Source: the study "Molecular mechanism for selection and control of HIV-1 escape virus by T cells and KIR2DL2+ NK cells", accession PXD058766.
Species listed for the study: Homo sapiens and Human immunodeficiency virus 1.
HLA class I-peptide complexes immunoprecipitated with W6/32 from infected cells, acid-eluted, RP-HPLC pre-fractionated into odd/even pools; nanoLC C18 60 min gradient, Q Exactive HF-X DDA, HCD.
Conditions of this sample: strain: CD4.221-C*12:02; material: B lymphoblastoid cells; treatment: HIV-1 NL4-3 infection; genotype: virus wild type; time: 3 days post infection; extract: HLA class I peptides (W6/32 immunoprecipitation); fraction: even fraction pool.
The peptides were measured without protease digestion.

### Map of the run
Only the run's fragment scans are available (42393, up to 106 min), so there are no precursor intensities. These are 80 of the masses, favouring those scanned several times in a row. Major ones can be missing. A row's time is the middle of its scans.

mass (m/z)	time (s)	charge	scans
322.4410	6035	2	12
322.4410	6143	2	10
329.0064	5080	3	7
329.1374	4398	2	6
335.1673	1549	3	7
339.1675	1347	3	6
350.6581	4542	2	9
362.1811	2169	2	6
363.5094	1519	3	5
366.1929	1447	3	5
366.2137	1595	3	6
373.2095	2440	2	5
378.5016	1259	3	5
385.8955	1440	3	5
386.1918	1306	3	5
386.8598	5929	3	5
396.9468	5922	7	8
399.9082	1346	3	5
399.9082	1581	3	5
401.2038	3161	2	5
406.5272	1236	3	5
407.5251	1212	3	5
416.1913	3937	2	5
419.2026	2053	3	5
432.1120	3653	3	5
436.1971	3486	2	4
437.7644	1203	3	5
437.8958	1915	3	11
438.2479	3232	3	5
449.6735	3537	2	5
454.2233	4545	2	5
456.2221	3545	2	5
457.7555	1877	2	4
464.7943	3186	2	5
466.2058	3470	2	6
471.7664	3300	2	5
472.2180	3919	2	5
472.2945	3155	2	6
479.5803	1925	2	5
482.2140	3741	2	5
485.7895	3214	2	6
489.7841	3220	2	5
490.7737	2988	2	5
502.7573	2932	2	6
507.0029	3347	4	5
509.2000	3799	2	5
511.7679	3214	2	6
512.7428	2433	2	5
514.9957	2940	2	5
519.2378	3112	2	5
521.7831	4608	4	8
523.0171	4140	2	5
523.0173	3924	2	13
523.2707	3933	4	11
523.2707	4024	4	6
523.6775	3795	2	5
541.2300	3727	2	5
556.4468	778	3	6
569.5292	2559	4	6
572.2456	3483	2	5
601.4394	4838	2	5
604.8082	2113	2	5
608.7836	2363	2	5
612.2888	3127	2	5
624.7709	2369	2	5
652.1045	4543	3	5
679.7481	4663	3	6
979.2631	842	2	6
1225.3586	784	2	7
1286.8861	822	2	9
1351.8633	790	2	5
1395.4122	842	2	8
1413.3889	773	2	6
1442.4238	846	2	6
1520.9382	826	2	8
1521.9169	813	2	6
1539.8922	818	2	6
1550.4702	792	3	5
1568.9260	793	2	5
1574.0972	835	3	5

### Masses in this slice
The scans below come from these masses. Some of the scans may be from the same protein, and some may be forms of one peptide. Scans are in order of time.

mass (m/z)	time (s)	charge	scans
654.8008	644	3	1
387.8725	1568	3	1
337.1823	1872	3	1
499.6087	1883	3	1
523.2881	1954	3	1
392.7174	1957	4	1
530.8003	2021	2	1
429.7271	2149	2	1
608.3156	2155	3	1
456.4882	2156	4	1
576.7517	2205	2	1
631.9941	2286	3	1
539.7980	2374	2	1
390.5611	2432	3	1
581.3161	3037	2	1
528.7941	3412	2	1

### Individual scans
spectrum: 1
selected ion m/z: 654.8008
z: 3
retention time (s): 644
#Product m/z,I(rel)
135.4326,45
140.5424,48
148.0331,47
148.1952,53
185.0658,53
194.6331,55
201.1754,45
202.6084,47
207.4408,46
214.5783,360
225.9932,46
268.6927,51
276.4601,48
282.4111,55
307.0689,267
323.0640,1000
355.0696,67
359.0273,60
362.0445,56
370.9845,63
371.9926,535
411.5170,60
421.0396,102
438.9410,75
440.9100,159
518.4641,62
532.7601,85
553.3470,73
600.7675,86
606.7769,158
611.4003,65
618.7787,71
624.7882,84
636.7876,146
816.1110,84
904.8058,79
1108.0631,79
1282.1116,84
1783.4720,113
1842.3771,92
Peptide call: none found

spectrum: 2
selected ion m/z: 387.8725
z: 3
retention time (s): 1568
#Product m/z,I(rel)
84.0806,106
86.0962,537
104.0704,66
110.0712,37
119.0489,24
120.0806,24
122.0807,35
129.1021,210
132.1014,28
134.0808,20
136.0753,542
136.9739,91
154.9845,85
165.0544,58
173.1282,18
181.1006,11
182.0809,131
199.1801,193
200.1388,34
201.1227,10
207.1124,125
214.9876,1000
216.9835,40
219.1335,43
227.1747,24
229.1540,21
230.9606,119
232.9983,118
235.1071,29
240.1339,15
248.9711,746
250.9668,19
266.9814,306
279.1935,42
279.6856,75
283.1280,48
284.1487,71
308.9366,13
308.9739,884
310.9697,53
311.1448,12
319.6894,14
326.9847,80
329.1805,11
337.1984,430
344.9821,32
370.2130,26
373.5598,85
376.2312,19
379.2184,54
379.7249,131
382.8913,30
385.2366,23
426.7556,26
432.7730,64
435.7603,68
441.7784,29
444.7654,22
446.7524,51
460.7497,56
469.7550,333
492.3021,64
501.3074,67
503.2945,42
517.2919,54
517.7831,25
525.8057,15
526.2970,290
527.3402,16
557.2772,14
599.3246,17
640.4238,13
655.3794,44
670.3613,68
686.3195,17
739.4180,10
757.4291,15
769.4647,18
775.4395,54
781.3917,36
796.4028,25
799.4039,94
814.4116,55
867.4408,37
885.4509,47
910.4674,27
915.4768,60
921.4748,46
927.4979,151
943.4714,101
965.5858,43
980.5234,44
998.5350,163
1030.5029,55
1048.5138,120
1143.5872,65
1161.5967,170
Peptide call: YAKEASRHSL - 0.99
Source protein: Endosome-associated-trafficking regulator 1 (ENTR1, Q96C92)
Identified fragments:
| m/z | ion |
|---|---|
| 132.1014 | y1 |
| 219.1335 | y2 |
| 599.3246 | y5 |
| 670.3613 | y6 |
| 799.4039 | y7 |
| 927.4979 | y8 |
| 998.5350 | y9 |
| 235.1071 | b2 |
| 943.4714 | b8 |
| 1030.5029 | b9 |
| 201.1227 | y2-H2O |
| 781.3917 | y7-H2O |
| 910.4674 | y8-NH3 |
| 980.5234 | y9-H2O |
| 207.1124 | a2 |
| 915.4768 | a8 |
| 1161.5967 | parent |
| 329.1805 | int AKE |
| 84.0806 | immonium K-NH3 |
| 86.0962 | immonium L/I |
| 110.0712 | immonium H |
| 136.0753 | immonium Y |

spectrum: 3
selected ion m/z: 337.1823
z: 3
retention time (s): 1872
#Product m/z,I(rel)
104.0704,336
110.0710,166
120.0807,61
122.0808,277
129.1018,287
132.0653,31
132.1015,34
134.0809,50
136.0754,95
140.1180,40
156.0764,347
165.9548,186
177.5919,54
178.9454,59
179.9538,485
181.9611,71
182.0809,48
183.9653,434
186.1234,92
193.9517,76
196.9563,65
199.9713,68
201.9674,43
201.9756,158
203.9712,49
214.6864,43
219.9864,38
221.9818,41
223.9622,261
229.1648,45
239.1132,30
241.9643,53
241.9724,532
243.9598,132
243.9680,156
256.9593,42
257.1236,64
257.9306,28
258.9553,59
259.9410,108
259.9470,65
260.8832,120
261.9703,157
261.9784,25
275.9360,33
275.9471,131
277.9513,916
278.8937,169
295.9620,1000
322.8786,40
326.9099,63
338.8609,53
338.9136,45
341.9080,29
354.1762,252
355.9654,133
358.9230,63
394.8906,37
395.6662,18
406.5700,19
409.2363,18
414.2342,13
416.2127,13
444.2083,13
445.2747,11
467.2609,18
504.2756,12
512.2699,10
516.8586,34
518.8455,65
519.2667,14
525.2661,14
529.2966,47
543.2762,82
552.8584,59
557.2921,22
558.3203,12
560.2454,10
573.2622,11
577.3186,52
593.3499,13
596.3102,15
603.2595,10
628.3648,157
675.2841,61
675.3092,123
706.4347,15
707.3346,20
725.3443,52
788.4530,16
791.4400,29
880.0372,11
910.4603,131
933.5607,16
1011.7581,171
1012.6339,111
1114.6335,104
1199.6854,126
Peptide call: VGKEEIPTH - 0.90
Source protein: Transmembrane protein 135 (TMEM135, Q86UB9)
Identified fragments:
| m/z | ion |
|---|---|
| 156.0764 | y1 |
| 257.1236 | y2 |
| 354.1762 | y3 |
| 177.5919 | y3²⁺ |
| 467.2609 | y4 |
| 725.3443 | y6 |
| 910.4603 | y8 |
| 414.2342 | b4 |
| 543.2762 | b5 |
| 239.1132 | y2-H2O |
| 707.3346 | y6-H2O |
| 525.2661 | b5-H2O |
| 129.1018 | a2 |
| 110.0710 | immonium H |

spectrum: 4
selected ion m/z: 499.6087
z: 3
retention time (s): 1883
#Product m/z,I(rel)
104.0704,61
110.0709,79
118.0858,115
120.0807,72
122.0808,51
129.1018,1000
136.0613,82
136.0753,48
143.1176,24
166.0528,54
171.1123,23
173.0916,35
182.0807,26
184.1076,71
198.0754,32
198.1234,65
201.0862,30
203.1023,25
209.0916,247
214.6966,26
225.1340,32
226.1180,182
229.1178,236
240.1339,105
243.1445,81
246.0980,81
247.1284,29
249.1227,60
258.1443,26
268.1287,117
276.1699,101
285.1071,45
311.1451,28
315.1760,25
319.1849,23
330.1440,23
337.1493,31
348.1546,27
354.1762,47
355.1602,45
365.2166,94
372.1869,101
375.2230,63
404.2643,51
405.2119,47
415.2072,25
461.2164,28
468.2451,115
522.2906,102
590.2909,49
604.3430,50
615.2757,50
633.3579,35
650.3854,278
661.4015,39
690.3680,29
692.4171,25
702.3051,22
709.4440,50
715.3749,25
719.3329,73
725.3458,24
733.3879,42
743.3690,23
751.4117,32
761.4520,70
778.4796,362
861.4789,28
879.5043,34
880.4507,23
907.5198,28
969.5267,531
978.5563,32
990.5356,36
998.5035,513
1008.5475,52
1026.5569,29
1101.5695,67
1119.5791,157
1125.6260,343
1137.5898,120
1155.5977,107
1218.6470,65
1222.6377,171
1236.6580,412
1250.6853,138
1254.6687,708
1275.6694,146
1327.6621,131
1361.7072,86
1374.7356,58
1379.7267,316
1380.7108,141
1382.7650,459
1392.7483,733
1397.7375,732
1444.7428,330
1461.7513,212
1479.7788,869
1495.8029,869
Peptide call: NKEFAEKKFKEV - 0.99
Source protein: DnaJ homolog subfamily B member 2 (DNAJB2, P25686)
Identified fragments:
| m/z | ion |
|---|---|
| 118.0858 | y1 |
| 247.1284 | y2 |
| 375.2230 | y3 |
| 522.2906 | y4 |
| 650.3854 | y5 |
| 778.4796 | y6 |
| 907.5198 | y7 |
| 978.5563 | y8 |
| 1125.6260 | y9 |
| 1254.6687 | y10 |
| 1382.7650 | y11 |
| 243.1445 | b2 |
| 372.1869 | b3 |
| 590.2909 | b5 |
| 719.3329 | b6 |
| 1250.6853 | b10 |
| 1379.7267 | b11 |
| 690.3680 | b11²⁺ |
| 229.1178 | y2-H2O |
| 633.3579 | y5-NH3 |
| 761.4520 | y6-NH3 |
| 1236.6580 | y10-H2O |
| 225.1340 | b2-H2O |
| 226.1180 | b2-NH3 |
| 354.1762 | b3-H2O |
| 355.1602 | b3-NH3 |
| 702.3051 | b6-NH3 |
| 1361.7072 | b11-H2O |
| 330.1440 | int EFA-H2O |
| 348.1546 | int EFA |
| 404.2643 | int KKF |
| 405.2119 | int KEF |
| 120.0807 | immonium F |

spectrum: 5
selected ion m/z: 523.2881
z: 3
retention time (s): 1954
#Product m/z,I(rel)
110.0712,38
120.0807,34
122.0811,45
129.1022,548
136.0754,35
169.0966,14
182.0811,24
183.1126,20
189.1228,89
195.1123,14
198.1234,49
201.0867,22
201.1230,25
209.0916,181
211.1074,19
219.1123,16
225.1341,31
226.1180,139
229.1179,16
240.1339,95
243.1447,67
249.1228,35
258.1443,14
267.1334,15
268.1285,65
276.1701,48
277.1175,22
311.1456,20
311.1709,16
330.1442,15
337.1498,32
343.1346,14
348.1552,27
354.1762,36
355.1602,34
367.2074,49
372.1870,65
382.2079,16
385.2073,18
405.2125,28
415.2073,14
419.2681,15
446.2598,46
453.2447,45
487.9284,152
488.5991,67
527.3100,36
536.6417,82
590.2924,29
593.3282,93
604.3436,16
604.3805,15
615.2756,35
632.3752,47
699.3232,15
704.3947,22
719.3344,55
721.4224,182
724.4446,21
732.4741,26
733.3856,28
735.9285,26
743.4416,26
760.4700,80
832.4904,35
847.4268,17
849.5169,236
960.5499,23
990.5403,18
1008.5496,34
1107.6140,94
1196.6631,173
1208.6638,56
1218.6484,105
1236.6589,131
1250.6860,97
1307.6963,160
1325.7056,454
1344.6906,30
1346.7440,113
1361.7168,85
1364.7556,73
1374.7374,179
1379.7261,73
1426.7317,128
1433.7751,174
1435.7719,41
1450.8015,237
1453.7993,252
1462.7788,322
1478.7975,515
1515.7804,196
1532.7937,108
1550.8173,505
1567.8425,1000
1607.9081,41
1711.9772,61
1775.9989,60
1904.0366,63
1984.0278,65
Against scan 4, this peptide measures about 71.04 Da heavier. Recurring here: scan 4's b2, b3, b5, b6, b10 and b11. Shifted by that mass: that scan's y1 to 189.1228 (y2 here), y3 to 446.2598 (y4 here), y4 to 593.3282 (y5 here), y5 to 721.4224 (y6 here), y6 to 849.5169 (y7 here).
Peptide call: NKEFAEKKFKEVA - 0.99
Source protein: DnaJ homolog subfamily B member 2 (DNAJB2, P25686)
Identified fragments:
| m/z | ion |
|---|---|
| 189.1228 | y2 |
| 446.2598 | y4 |
| 593.3282 | y5 |
| 721.4224 | y6 |
| 849.5169 | y7 |
| 1196.6631 | y10 |
| 1325.7056 | y11 |
| 1453.7993 | y12 |
| 243.1447 | b2 |
| 372.1870 | b3 |
| 590.2924 | b5 |
| 719.3344 | b6 |
| 847.4268 | b7 |
| 1250.6860 | b10 |
| 1379.7261 | b11 |
| 1478.7975 | b12 |
| 704.3947 | y6-NH3 |
| 832.4904 | y7-NH3 |
| 960.5499 | y8-H2O |
| 1307.6963 | y11-H2O |
| 225.1341 | b2-H2O |
| 226.1180 | b2-NH3 |
| 354.1762 | b3-H2O |
| 355.1602 | b3-NH3 |
| 1361.7168 | b11-H2O |
| 1450.8015 | a12 |
| 1567.8425 | parent |
| 330.1442 | int EFA-H2O |
| 348.1552 | int EFA |
| 405.2125 | int KEF |
| 120.0807 | immonium F |

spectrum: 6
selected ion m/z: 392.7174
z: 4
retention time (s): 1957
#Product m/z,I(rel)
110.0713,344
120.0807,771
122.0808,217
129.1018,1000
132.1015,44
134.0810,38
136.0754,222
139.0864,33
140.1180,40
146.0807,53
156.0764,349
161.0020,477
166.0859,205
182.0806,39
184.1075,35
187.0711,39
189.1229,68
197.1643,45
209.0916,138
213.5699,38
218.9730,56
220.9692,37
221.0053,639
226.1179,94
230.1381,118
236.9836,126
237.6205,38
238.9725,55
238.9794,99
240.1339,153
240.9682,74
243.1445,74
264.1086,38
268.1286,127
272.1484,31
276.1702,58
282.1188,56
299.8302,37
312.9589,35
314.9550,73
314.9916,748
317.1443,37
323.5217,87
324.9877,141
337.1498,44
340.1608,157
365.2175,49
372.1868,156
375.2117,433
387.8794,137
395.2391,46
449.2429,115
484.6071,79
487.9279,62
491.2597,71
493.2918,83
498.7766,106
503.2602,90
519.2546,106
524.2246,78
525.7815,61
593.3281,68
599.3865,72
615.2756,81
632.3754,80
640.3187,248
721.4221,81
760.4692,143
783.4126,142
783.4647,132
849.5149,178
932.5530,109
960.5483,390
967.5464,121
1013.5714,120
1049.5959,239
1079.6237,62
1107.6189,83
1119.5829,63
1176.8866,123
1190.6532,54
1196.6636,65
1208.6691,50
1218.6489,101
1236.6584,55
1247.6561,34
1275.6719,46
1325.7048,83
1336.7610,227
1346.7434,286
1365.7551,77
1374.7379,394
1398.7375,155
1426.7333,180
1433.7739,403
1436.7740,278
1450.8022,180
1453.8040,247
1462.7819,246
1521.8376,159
The same neutral mass as scan 5, in a different charge state and at about the same time. Shared peaks include scan 5's b3, y2, y5, y6, y7, y10, y11 and y12.
Peptide call: NKEFAEKKFKEVA - 0.99
Source protein: DnaJ homolog subfamily B member 2 (DNAJB2, P25686)
Identified fragments:
| m/z | ion |
|---|---|
| 189.1229 | y2 |
| 593.3281 | y5 |
| 721.4221 | y6 |
| 849.5149 | y7 |
| 1049.5959 | y9 |
| 1196.6636 | y10 |
| 1325.7048 | y11 |
| 1453.8040 | y12 |
| 243.1445 | b2 |
| 372.1868 | b3 |
| 519.2546 | b4 |
| 960.5483 | y8-H2O |
| 1436.7740 | y12-NH3 |
| 226.1179 | b2-NH3 |
| 491.2597 | a4 |
| 120.0807 | immonium F |

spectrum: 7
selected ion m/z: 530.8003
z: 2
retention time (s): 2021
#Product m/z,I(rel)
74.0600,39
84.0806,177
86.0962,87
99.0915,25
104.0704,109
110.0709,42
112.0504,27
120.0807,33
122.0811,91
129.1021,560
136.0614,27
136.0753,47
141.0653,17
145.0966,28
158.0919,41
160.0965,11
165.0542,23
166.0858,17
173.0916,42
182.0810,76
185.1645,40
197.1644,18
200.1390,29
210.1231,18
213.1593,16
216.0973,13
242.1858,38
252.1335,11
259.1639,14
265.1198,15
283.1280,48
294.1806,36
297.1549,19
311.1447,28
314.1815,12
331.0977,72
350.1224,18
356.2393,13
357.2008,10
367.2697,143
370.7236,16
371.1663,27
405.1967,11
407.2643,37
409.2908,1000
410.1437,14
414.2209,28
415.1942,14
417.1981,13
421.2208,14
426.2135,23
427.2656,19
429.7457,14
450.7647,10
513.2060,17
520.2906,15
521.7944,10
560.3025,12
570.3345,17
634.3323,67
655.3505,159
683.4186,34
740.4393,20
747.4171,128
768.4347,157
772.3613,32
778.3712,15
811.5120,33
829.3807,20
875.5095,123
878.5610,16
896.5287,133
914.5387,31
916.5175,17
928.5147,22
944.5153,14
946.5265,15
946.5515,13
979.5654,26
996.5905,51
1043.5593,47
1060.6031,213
Peptide call: NAKLNVRVM[Oxidation] - 0.90
Source protein: WD repeat-containing protein 75 (WDR75, Q8IWA0)
Identified fragments:
| m/z | ion |
|---|---|
| 265.1198 | y2 |
| 421.2208 | y3 |
| 520.2906 | y4 |
| 634.3323 | y5 |
| 747.4171 | y6 |
| 875.5095 | y7 |
| 946.5515 | y8 |
| 314.1815 | b3 |
| 427.2656 | b4 |
| 252.1335 | y4-NH3²⁺ |
| 570.3345 | y5-CH4SO |
| 683.4186 | y6-CH4SO |
| 811.5120 | y7-CH4SO |
| 429.7457 | y7-NH3²⁺ |
| 297.1549 | b3-NH3 |
| 158.0919 | a2 |
| 521.7944 | parent-H2O²⁺ |
| 84.0806 | immonium K-NH3 |
| 86.0962 | immonium L/I |

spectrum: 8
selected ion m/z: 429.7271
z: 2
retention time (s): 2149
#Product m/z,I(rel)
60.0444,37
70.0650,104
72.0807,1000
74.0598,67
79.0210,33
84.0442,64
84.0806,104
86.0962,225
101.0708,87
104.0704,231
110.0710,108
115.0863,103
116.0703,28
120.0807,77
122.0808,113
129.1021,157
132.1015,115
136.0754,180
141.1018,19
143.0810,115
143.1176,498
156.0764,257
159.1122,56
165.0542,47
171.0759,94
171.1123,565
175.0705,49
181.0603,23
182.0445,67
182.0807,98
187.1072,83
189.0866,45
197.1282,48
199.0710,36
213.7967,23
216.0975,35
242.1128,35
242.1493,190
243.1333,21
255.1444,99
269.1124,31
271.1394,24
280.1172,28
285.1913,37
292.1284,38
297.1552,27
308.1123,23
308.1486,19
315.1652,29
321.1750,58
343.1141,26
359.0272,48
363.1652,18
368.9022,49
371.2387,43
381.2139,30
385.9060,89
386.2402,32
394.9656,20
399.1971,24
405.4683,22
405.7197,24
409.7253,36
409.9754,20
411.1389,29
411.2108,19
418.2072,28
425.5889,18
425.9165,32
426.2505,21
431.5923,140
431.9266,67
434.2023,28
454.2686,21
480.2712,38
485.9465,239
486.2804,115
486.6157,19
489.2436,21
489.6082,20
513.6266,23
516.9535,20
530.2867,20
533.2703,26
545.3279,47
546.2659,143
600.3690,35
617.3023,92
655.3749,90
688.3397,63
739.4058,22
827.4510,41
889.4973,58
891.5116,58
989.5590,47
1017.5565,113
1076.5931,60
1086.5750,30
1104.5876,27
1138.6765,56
Peptide call: VAAAGAYVH - 0.99
Source protein: Bax inhibitor 1 (TMBIM6, P55061)
Identified fragments:
| m/z | ion |
|---|---|
| 156.0764 | y1 |
| 255.1444 | y2 |
| 418.2072 | y3 |
| 489.2436 | y4 |
| 546.2659 | y5 |
| 617.3023 | y6 |
| 688.3397 | y7 |
| 171.1123 | b2 |
| 242.1493 | b3 |
| 143.1176 | a2 |
| 115.0863 | int AA-CO |
| 143.0810 | int AA |
| 271.1394 | int AAAG |
| 292.1284 | int GAY |
| 363.1652 | int AGAY |
| 72.0807 | immonium V |
| 110.0710 | immonium H |
| 136.0754 | immonium Y |

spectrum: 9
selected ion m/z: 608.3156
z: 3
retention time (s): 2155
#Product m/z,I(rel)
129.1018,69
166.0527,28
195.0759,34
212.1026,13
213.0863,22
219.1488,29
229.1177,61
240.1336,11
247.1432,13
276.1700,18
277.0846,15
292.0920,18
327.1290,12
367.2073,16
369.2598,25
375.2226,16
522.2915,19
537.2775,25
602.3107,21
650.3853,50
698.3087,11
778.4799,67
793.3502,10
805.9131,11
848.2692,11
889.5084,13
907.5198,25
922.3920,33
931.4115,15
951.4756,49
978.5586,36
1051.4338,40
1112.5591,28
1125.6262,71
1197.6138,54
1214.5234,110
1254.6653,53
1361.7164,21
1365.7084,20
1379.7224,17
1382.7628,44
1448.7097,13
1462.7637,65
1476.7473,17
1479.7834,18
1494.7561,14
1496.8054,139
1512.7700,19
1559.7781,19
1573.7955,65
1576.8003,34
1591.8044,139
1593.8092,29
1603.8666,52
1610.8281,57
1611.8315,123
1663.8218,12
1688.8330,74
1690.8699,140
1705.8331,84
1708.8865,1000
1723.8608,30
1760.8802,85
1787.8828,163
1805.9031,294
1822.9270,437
Compared with scan 4, this peptide measures about 326.12 Da heavier. Recurring here: that scan's y4, y5, y6, y7, y8, y9, y10 and y11. Shifted by that mass: that scan's b3 to 698.3087 (b6 here), b10 to 1576.8003 (b13 here).
Peptide call: NPDNKEFAEKKFKEV - 0.99
Source protein: DnaJ homolog subfamily B member 2 (DNAJB2, P25686)
Identified fragments:
| m/z | ion |
|---|---|
| 375.2226 | y3 |
| 522.2915 | y4 |
| 650.3853 | y5 |
| 778.4799 | y6 |
| 907.5198 | y7 |
| 978.5586 | y8 |
| 1125.6262 | y9 |
| 1254.6653 | y10 |
| 1382.7628 | y11 |
| 1496.8054 | y12 |
| 1611.8315 | y13 |
| 1708.8865 | y14 |
| 212.1026 | b2 |
| 327.1290 | b3 |
| 698.3087 | b6 |
| 1448.7097 | b12 |
| 1576.8003 | b13 |
| 229.1177 | y2-H2O |
| 889.5084 | y7-H2O |
| 1479.7834 | y12-NH3 |
| 1593.8092 | y13-H2O |
| 1690.8699 | y14-H2O |
| 195.0759 | b2-NH3 |
| 1559.7781 | b13-NH3 |
| 1688.8330 | b14-NH3 |
| 602.3107 | parent-H2O³⁺ |
| 1822.9270 | parent |
| 213.0863 | int PD |
| 276.1700 | int KF |

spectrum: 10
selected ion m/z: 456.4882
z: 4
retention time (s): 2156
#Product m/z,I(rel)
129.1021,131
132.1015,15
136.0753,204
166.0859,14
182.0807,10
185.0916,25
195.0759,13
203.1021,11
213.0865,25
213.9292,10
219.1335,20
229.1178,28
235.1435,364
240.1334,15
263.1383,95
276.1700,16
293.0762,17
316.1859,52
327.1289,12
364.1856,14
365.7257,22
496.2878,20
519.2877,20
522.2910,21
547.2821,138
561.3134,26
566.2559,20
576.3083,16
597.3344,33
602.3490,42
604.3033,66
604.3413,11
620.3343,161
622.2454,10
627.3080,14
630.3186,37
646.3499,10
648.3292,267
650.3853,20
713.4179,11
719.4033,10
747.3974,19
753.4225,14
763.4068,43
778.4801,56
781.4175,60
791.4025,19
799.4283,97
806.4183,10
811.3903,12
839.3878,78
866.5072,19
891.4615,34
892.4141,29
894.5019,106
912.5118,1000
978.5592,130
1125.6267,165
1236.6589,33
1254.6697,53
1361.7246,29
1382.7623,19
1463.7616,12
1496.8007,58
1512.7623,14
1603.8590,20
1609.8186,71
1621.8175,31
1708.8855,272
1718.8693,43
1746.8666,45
The same neutral mass as scan 9, in a different charge state and at about the same time. Recurring here: scan 9's y5, y6, y8, y9, y10, y11, y12 and y14.
Peptide call: NPDNKEFAEKKFKEV - 0.99
Source protein: DnaJ homolog subfamily B member 2 (DNAJB2, P25686)
Identified fragments:
| m/z | ion |
|---|---|
| 522.2910 | y4 |
| 650.3853 | y5 |
| 778.4801 | y6 |
| 978.5592 | y8 |
| 1125.6267 | y9 |
| 1254.6697 | y10 |
| 1382.7623 | y11 |
| 1496.8007 | y12 |
| 806.4183 | y13²⁺ |
| 1708.8855 | y14 |
| 327.1289 | b3 |
| 229.1178 | y2-H2O |
| 1236.6589 | y10-H2O |
| 195.0759 | b2-NH3 |

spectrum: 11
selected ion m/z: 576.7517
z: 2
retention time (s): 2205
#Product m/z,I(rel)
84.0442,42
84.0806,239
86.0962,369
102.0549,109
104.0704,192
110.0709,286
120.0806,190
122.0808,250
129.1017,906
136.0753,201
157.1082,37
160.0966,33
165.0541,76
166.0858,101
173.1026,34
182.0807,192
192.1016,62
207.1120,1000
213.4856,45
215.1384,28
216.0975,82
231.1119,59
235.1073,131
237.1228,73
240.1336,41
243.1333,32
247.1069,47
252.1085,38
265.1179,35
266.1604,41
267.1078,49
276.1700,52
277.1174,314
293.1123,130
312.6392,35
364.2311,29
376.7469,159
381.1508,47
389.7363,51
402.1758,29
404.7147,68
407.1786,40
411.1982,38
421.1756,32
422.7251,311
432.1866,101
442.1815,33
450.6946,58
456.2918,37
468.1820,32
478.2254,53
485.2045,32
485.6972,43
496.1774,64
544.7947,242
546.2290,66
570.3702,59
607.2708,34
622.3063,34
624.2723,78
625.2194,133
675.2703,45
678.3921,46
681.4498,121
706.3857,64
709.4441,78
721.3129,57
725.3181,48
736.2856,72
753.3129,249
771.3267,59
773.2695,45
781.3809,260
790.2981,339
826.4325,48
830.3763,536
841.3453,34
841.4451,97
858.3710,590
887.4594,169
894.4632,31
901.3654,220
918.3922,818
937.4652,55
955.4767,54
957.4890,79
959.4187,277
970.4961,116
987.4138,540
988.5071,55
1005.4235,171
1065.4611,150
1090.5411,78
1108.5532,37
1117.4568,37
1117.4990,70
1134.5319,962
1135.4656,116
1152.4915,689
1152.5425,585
Peptide call: SFKDENHEF - 0.99
Source protein: Guanylate-binding protein 4 (GBP4, Q96PP9)
Identified fragments:
| m/z | ion |
|---|---|
| 166.0858 | y1 |
| 432.1866 | y3 |
| 546.2290 | y4 |
| 675.2703 | y5 |
| 790.2981 | y6 |
| 918.3922 | y7 |
| 1065.4611 | y8 |
| 235.1073 | b2 |
| 478.2254 | b4 |
| 607.2708 | b5 |
| 721.3129 | b6 |
| 858.3710 | b7 |
| 987.4138 | b8 |
| 277.1174 | y2-H2O |
| 773.2695 | y6-NH3 |
| 901.3654 | y7-NH3 |
| 450.6946 | y7-H2O²⁺ |
| 841.3453 | b7-NH3 |
| 421.1756 | b7-NH3²⁺ |
| 485.2045 | b8-H2O²⁺ |
| 485.6972 | b8-NH3²⁺ |
| 207.1120 | a2 |
| 830.3763 | a7 |
| 959.4187 | a8 |
| 1152.4915 | parent |
| 381.1508 | int ENH |
| 496.1774 | int DENH |
| 84.0442 | immonium E-H2O |
| 84.0806 | immonium K-NH3 |
| 102.0549 | immonium E |
| 110.0709 | immonium H |
| 120.0806 | immonium F |

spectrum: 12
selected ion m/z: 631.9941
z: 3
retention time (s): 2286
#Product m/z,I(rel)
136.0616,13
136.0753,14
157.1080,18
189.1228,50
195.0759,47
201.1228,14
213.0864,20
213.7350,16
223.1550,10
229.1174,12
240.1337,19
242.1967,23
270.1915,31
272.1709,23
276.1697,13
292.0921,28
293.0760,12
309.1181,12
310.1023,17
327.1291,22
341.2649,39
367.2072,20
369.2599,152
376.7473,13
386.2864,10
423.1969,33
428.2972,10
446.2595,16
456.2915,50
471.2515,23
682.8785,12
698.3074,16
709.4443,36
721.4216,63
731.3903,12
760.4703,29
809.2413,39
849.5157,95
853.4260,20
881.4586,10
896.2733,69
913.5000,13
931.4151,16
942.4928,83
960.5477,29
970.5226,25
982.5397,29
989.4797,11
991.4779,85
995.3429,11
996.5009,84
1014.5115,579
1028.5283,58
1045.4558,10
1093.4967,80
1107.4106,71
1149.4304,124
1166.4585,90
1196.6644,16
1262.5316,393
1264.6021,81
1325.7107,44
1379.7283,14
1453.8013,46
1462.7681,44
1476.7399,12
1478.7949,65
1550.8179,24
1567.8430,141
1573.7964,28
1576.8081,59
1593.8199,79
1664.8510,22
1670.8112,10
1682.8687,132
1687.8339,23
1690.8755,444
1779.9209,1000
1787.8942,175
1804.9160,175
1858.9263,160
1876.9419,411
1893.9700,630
Relative to scan 9, the neutral mass is about 71.04 Da heavier. The peaks in common include that scan's b3, b6 and b13. Shifted by that mass: scan 9's y3 to 446.2595 (y4 here), y5 to 721.4216 (y6 here), y6 to 849.5157 (y7 here), y9 to 1196.6644 (y10 here), y10 to 1325.7107 (y11 here).
Peptide call: NPDNKEFAEKKFKEVA - 0.99
Source protein: DnaJ homolog subfamily B member 2 (DNAJB2, P25686)
Identified fragments:
| m/z | ion |
|---|---|
| 189.1228 | y2 |
| 446.2595 | y4 |
| 721.4216 | y6 |
| 849.5157 | y7 |
| 1196.6644 | y10 |
| 1325.7107 | y11 |
| 1453.8013 | y12 |
| 1567.8430 | y13 |
| 1682.8687 | y14 |
| 1779.9209 | y15 |
| 327.1291 | b3 |
| 698.3074 | b6 |
| 1045.4558 | b9 |
| 1576.8081 | b13 |
| 853.4260 | b14²⁺ |
| 1804.9160 | b15 |
| 960.5477 | y8-H2O |
| 1550.8179 | y13-NH3 |
| 1664.8510 | y14-H2O |
| 881.4586 | y15-H2O²⁺ |
| 195.0759 | b2-NH3 |
| 309.1181 | b3-H2O |
| 310.1023 | b3-NH3 |
| 1687.8339 | b14-H2O |
| 1787.8942 | b15-NH3 |
| 1893.9700 | parent |

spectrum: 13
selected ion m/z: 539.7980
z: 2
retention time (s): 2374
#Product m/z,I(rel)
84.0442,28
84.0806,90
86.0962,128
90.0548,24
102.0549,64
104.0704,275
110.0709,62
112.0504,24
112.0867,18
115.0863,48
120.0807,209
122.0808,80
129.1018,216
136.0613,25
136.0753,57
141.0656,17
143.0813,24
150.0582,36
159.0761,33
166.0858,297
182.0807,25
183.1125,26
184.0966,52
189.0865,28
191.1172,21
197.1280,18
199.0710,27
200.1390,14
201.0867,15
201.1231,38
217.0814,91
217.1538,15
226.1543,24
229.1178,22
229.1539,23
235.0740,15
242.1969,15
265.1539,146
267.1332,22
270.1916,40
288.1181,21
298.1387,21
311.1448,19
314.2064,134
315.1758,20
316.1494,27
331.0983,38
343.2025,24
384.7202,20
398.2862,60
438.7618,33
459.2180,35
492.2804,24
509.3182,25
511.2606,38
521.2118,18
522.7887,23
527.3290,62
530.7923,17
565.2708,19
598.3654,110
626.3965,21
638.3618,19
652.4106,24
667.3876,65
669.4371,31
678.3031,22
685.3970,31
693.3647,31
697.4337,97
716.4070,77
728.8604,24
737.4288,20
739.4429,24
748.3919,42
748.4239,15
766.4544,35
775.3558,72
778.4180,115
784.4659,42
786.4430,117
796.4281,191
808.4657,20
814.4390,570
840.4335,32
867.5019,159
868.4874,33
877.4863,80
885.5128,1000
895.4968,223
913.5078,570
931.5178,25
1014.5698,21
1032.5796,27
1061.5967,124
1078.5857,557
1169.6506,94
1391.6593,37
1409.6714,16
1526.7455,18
Peptide call: RLKEASEVF - 0.99
Source protein: N-alpha-acetyltransferase 16, NatA auxiliary subunit (NAA16, Q6N069)
Identified fragments:
| m/z | ion |
|---|---|
| 166.0858 | y1 |
| 265.1539 | y2 |
| 270.1916 | b2 |
| 398.2862 | b3 |
| 527.3290 | b4 |
| 598.3654 | b5 |
| 685.3970 | b6 |
| 343.2025 | b6²⁺ |
| 814.4390 | b7 |
| 913.5078 | b8 |
| 509.3182 | b4-H2O |
| 667.3876 | b6-H2O |
| 796.4281 | b7-H2O |
| 895.4968 | b8-H2O |
| 242.1969 | a2 |
| 786.4430 | a7 |
| 885.5128 | a8 |
| 530.7923 | parent-H2O²⁺ |
| 1078.5857 | parent |
| 288.1181 | int EAS |
| 298.1387 | int SEV-H2O |
| 316.1494 | int SEV |
| 84.0442 | immonium E-H2O |
| 84.0806 | immonium K-NH3 |
| 86.0962 | immonium L/I |
| 102.0549 | immonium E |
| 112.0867 | immonium R-NH3 |
| 120.0807 | immonium F |

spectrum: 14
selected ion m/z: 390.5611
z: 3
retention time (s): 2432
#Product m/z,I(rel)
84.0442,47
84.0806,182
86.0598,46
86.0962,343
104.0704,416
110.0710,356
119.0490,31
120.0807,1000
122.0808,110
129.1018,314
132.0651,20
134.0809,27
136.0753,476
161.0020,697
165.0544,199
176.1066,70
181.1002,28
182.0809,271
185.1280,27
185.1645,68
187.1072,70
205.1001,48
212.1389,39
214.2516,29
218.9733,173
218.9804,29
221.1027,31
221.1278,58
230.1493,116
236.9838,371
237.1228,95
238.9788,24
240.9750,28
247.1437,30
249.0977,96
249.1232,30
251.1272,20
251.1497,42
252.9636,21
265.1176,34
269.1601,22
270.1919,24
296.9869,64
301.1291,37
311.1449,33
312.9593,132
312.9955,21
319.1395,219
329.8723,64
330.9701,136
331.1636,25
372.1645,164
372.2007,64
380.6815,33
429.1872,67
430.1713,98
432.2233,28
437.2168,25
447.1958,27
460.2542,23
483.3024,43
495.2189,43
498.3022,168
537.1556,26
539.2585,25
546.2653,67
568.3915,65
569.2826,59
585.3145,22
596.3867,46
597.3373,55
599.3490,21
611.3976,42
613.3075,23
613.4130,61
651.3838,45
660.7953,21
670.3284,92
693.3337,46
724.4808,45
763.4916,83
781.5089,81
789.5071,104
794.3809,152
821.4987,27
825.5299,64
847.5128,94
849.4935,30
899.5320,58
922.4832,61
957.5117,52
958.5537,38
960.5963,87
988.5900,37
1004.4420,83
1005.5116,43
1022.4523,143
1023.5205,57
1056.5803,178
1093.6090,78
Peptide call: LVRNIKTYY - 0.99
Source protein: Protein Daple (CCDC88C, Q9P219)
Identified fragments:
| m/z | ion |
|---|---|
| 182.0809 | y1 |
| 957.5117 | y7 |
| 1056.5803 | y8 |
| 483.3024 | b4 |
| 596.3867 | b5 |
| 724.4808 | b6 |
| 825.5299 | b7 |
| 988.5900 | b8 |
| 185.1645 | a2 |
| 568.3915 | a5 |
| 960.5963 | a8 |
| 84.0806 | immonium K-NH3 |
| 86.0962 | immonium L/I |
| 136.0753 | immonium Y |

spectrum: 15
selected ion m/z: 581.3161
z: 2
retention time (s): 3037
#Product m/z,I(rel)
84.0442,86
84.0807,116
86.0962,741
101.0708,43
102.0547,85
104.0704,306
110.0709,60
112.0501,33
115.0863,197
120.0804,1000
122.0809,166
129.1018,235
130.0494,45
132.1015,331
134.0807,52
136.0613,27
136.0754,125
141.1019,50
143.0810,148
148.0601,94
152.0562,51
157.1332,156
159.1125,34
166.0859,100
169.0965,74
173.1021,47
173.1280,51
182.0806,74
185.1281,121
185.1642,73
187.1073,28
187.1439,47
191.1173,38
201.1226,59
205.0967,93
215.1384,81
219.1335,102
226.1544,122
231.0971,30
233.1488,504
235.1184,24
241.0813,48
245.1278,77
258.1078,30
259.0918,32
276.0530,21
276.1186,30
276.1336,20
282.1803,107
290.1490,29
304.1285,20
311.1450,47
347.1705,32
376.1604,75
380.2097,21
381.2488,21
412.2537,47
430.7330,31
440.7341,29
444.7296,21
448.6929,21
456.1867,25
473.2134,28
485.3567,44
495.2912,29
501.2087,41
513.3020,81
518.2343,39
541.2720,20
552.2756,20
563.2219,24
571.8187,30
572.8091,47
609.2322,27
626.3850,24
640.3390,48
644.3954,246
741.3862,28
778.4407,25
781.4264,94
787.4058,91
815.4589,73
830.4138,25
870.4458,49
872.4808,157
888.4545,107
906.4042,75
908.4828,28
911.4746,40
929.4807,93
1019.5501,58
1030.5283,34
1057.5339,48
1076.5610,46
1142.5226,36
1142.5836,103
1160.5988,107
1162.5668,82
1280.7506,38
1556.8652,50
Peptide call: AAFGGNPKSVTL - 0.99
Source protein: Cholinesterase (BCHE, P06276)
Identified fragments:
| m/z | ion |
|---|---|
| 132.1015 | y1 |
| 233.1488 | y2 |
| 644.3954 | y6 |
| 815.4589 | y8 |
| 872.4808 | y9 |
| 1019.5501 | y10 |
| 143.0810 | b2 |
| 290.1490 | b3 |
| 347.1705 | b4 |
| 518.2343 | b6 |
| 830.4138 | b9 |
| 929.4807 | b10 |
| 1030.5283 | b11 |
| 215.1384 | y2-H2O |
| 626.3850 | y6-H2O |
| 501.2087 | b6-NH3 |
| 911.4746 | b10-H2O |
| 115.0863 | a2 |
| 159.1125 | int SV-CO |
| 169.0965 | int SV-H2O |
| 173.1280 | int VT-CO |
| 187.1073 | int SV |
| 201.1226 | int VT |
| 205.0967 | int FG |
| 226.1544 | int PK |
| 276.1336 | int AFG |
| 376.1604 | int FGGN |
| 412.2537 | int PKSV |
| 513.3020 | int PKSVT |
| 84.0807 | immonium K-NH3 |
| 86.0962 | immonium L/I |
| 120.0804 | immonium F |

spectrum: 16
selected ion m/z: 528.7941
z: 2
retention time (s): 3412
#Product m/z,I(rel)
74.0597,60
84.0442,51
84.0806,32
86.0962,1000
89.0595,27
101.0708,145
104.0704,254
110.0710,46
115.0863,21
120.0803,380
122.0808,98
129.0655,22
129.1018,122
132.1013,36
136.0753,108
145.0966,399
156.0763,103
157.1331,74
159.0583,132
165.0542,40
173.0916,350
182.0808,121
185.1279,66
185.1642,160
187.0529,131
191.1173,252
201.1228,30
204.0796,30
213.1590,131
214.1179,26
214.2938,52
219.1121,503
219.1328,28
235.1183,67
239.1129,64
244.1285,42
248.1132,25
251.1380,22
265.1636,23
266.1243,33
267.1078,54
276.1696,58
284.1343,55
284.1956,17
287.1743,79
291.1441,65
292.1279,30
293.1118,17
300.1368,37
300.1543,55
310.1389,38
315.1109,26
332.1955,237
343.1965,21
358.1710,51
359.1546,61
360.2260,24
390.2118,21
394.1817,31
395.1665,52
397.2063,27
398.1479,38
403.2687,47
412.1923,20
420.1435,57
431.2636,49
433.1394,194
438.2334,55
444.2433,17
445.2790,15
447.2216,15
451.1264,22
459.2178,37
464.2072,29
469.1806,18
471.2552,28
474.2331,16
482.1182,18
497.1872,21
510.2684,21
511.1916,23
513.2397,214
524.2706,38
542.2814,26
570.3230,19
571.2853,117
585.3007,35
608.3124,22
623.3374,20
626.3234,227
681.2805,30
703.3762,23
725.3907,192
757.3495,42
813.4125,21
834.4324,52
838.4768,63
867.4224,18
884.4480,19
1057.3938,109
Peptide call: FAIVITQQH - 0.99
Source protein: Nuclear receptor coactivator 5 (NCOA5, Q9HCD5)
Identified fragments:
| m/z | ion |
|---|---|
| 156.0763 | y1 |
| 284.1343 | y2 |
| 412.1923 | y3 |
| 513.2397 | y4 |
| 626.3234 | y5 |
| 725.3907 | y6 |
| 838.4768 | y7 |
| 219.1121 | b2 |
| 332.1955 | b3 |
| 431.2636 | b4 |
| 266.1243 | y2-H2O |
| 267.1078 | y2-NH3 |
| 394.1817 | y3-H2O |
| 395.1665 | y3-NH3 |
| 608.3124 | y5-H2O |
| 191.1173 | a2 |
| 403.2687 | a4 |
| 157.1331 | int AI-CO |
| 185.1279 | int AI |
| 185.1642 | int IV-CO |
| 213.1590 | int IV |
| 284.1956 | int AIV |
| 343.1965 | int ITQ |
| 358.1710 | int TQQ |
| 471.2552 | int ITQQ |
| 74.0597 | immonium T |
| 84.0442 | immonium Q-NH3 |
| 86.0962 | immonium L/I |
| 101.0708 | immonium Q |
| 110.0710 | immonium H |
| 120.0803 | immonium F |

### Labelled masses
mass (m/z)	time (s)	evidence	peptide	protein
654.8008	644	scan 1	no label	-
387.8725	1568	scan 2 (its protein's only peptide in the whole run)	YAKEASRHSL	ENTR1 (rests on one peptide)
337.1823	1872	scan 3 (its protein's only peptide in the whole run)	VGKEEIPTH	TMEM135 (rests on one peptide)
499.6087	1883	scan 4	NKEFAEKKFKEV	DNAJB2
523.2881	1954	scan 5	NKEFAEKKFKEVA	DNAJB2
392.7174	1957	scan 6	NKEFAEKKFKEVA	DNAJB2
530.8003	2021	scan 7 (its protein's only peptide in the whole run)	NAKLNVRVM[Oxidation]	WDR75 (rests on one peptide)
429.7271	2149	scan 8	VAAAGAYVH	TMBIM6
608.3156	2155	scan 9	NPDNKEFAEKKFKEV	DNAJB2
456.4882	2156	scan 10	NPDNKEFAEKKFKEV	DNAJB2
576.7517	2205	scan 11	SFKDENHEF	GBP4
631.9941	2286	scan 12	NPDNKEFAEKKFKEVA	DNAJB2
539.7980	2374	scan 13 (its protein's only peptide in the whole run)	RLKEASEVF	NAA16 (rests on one peptide)
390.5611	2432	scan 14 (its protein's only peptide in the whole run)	LVRNIKTYY	CCDC88C (rests on one peptide)
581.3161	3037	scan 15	AAFGGNPKSVTL	BCHE
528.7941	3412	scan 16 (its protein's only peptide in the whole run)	FAIVITQQH	NCOA5 (rests on one peptide)

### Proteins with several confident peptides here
- Scans 4, 5, 6, 9, 10 and 12: 4 peptides of DnaJ homolog subfamily B member 2 (DNAJB2, P25686). These scans cover residues 35-50 of its 324 residues.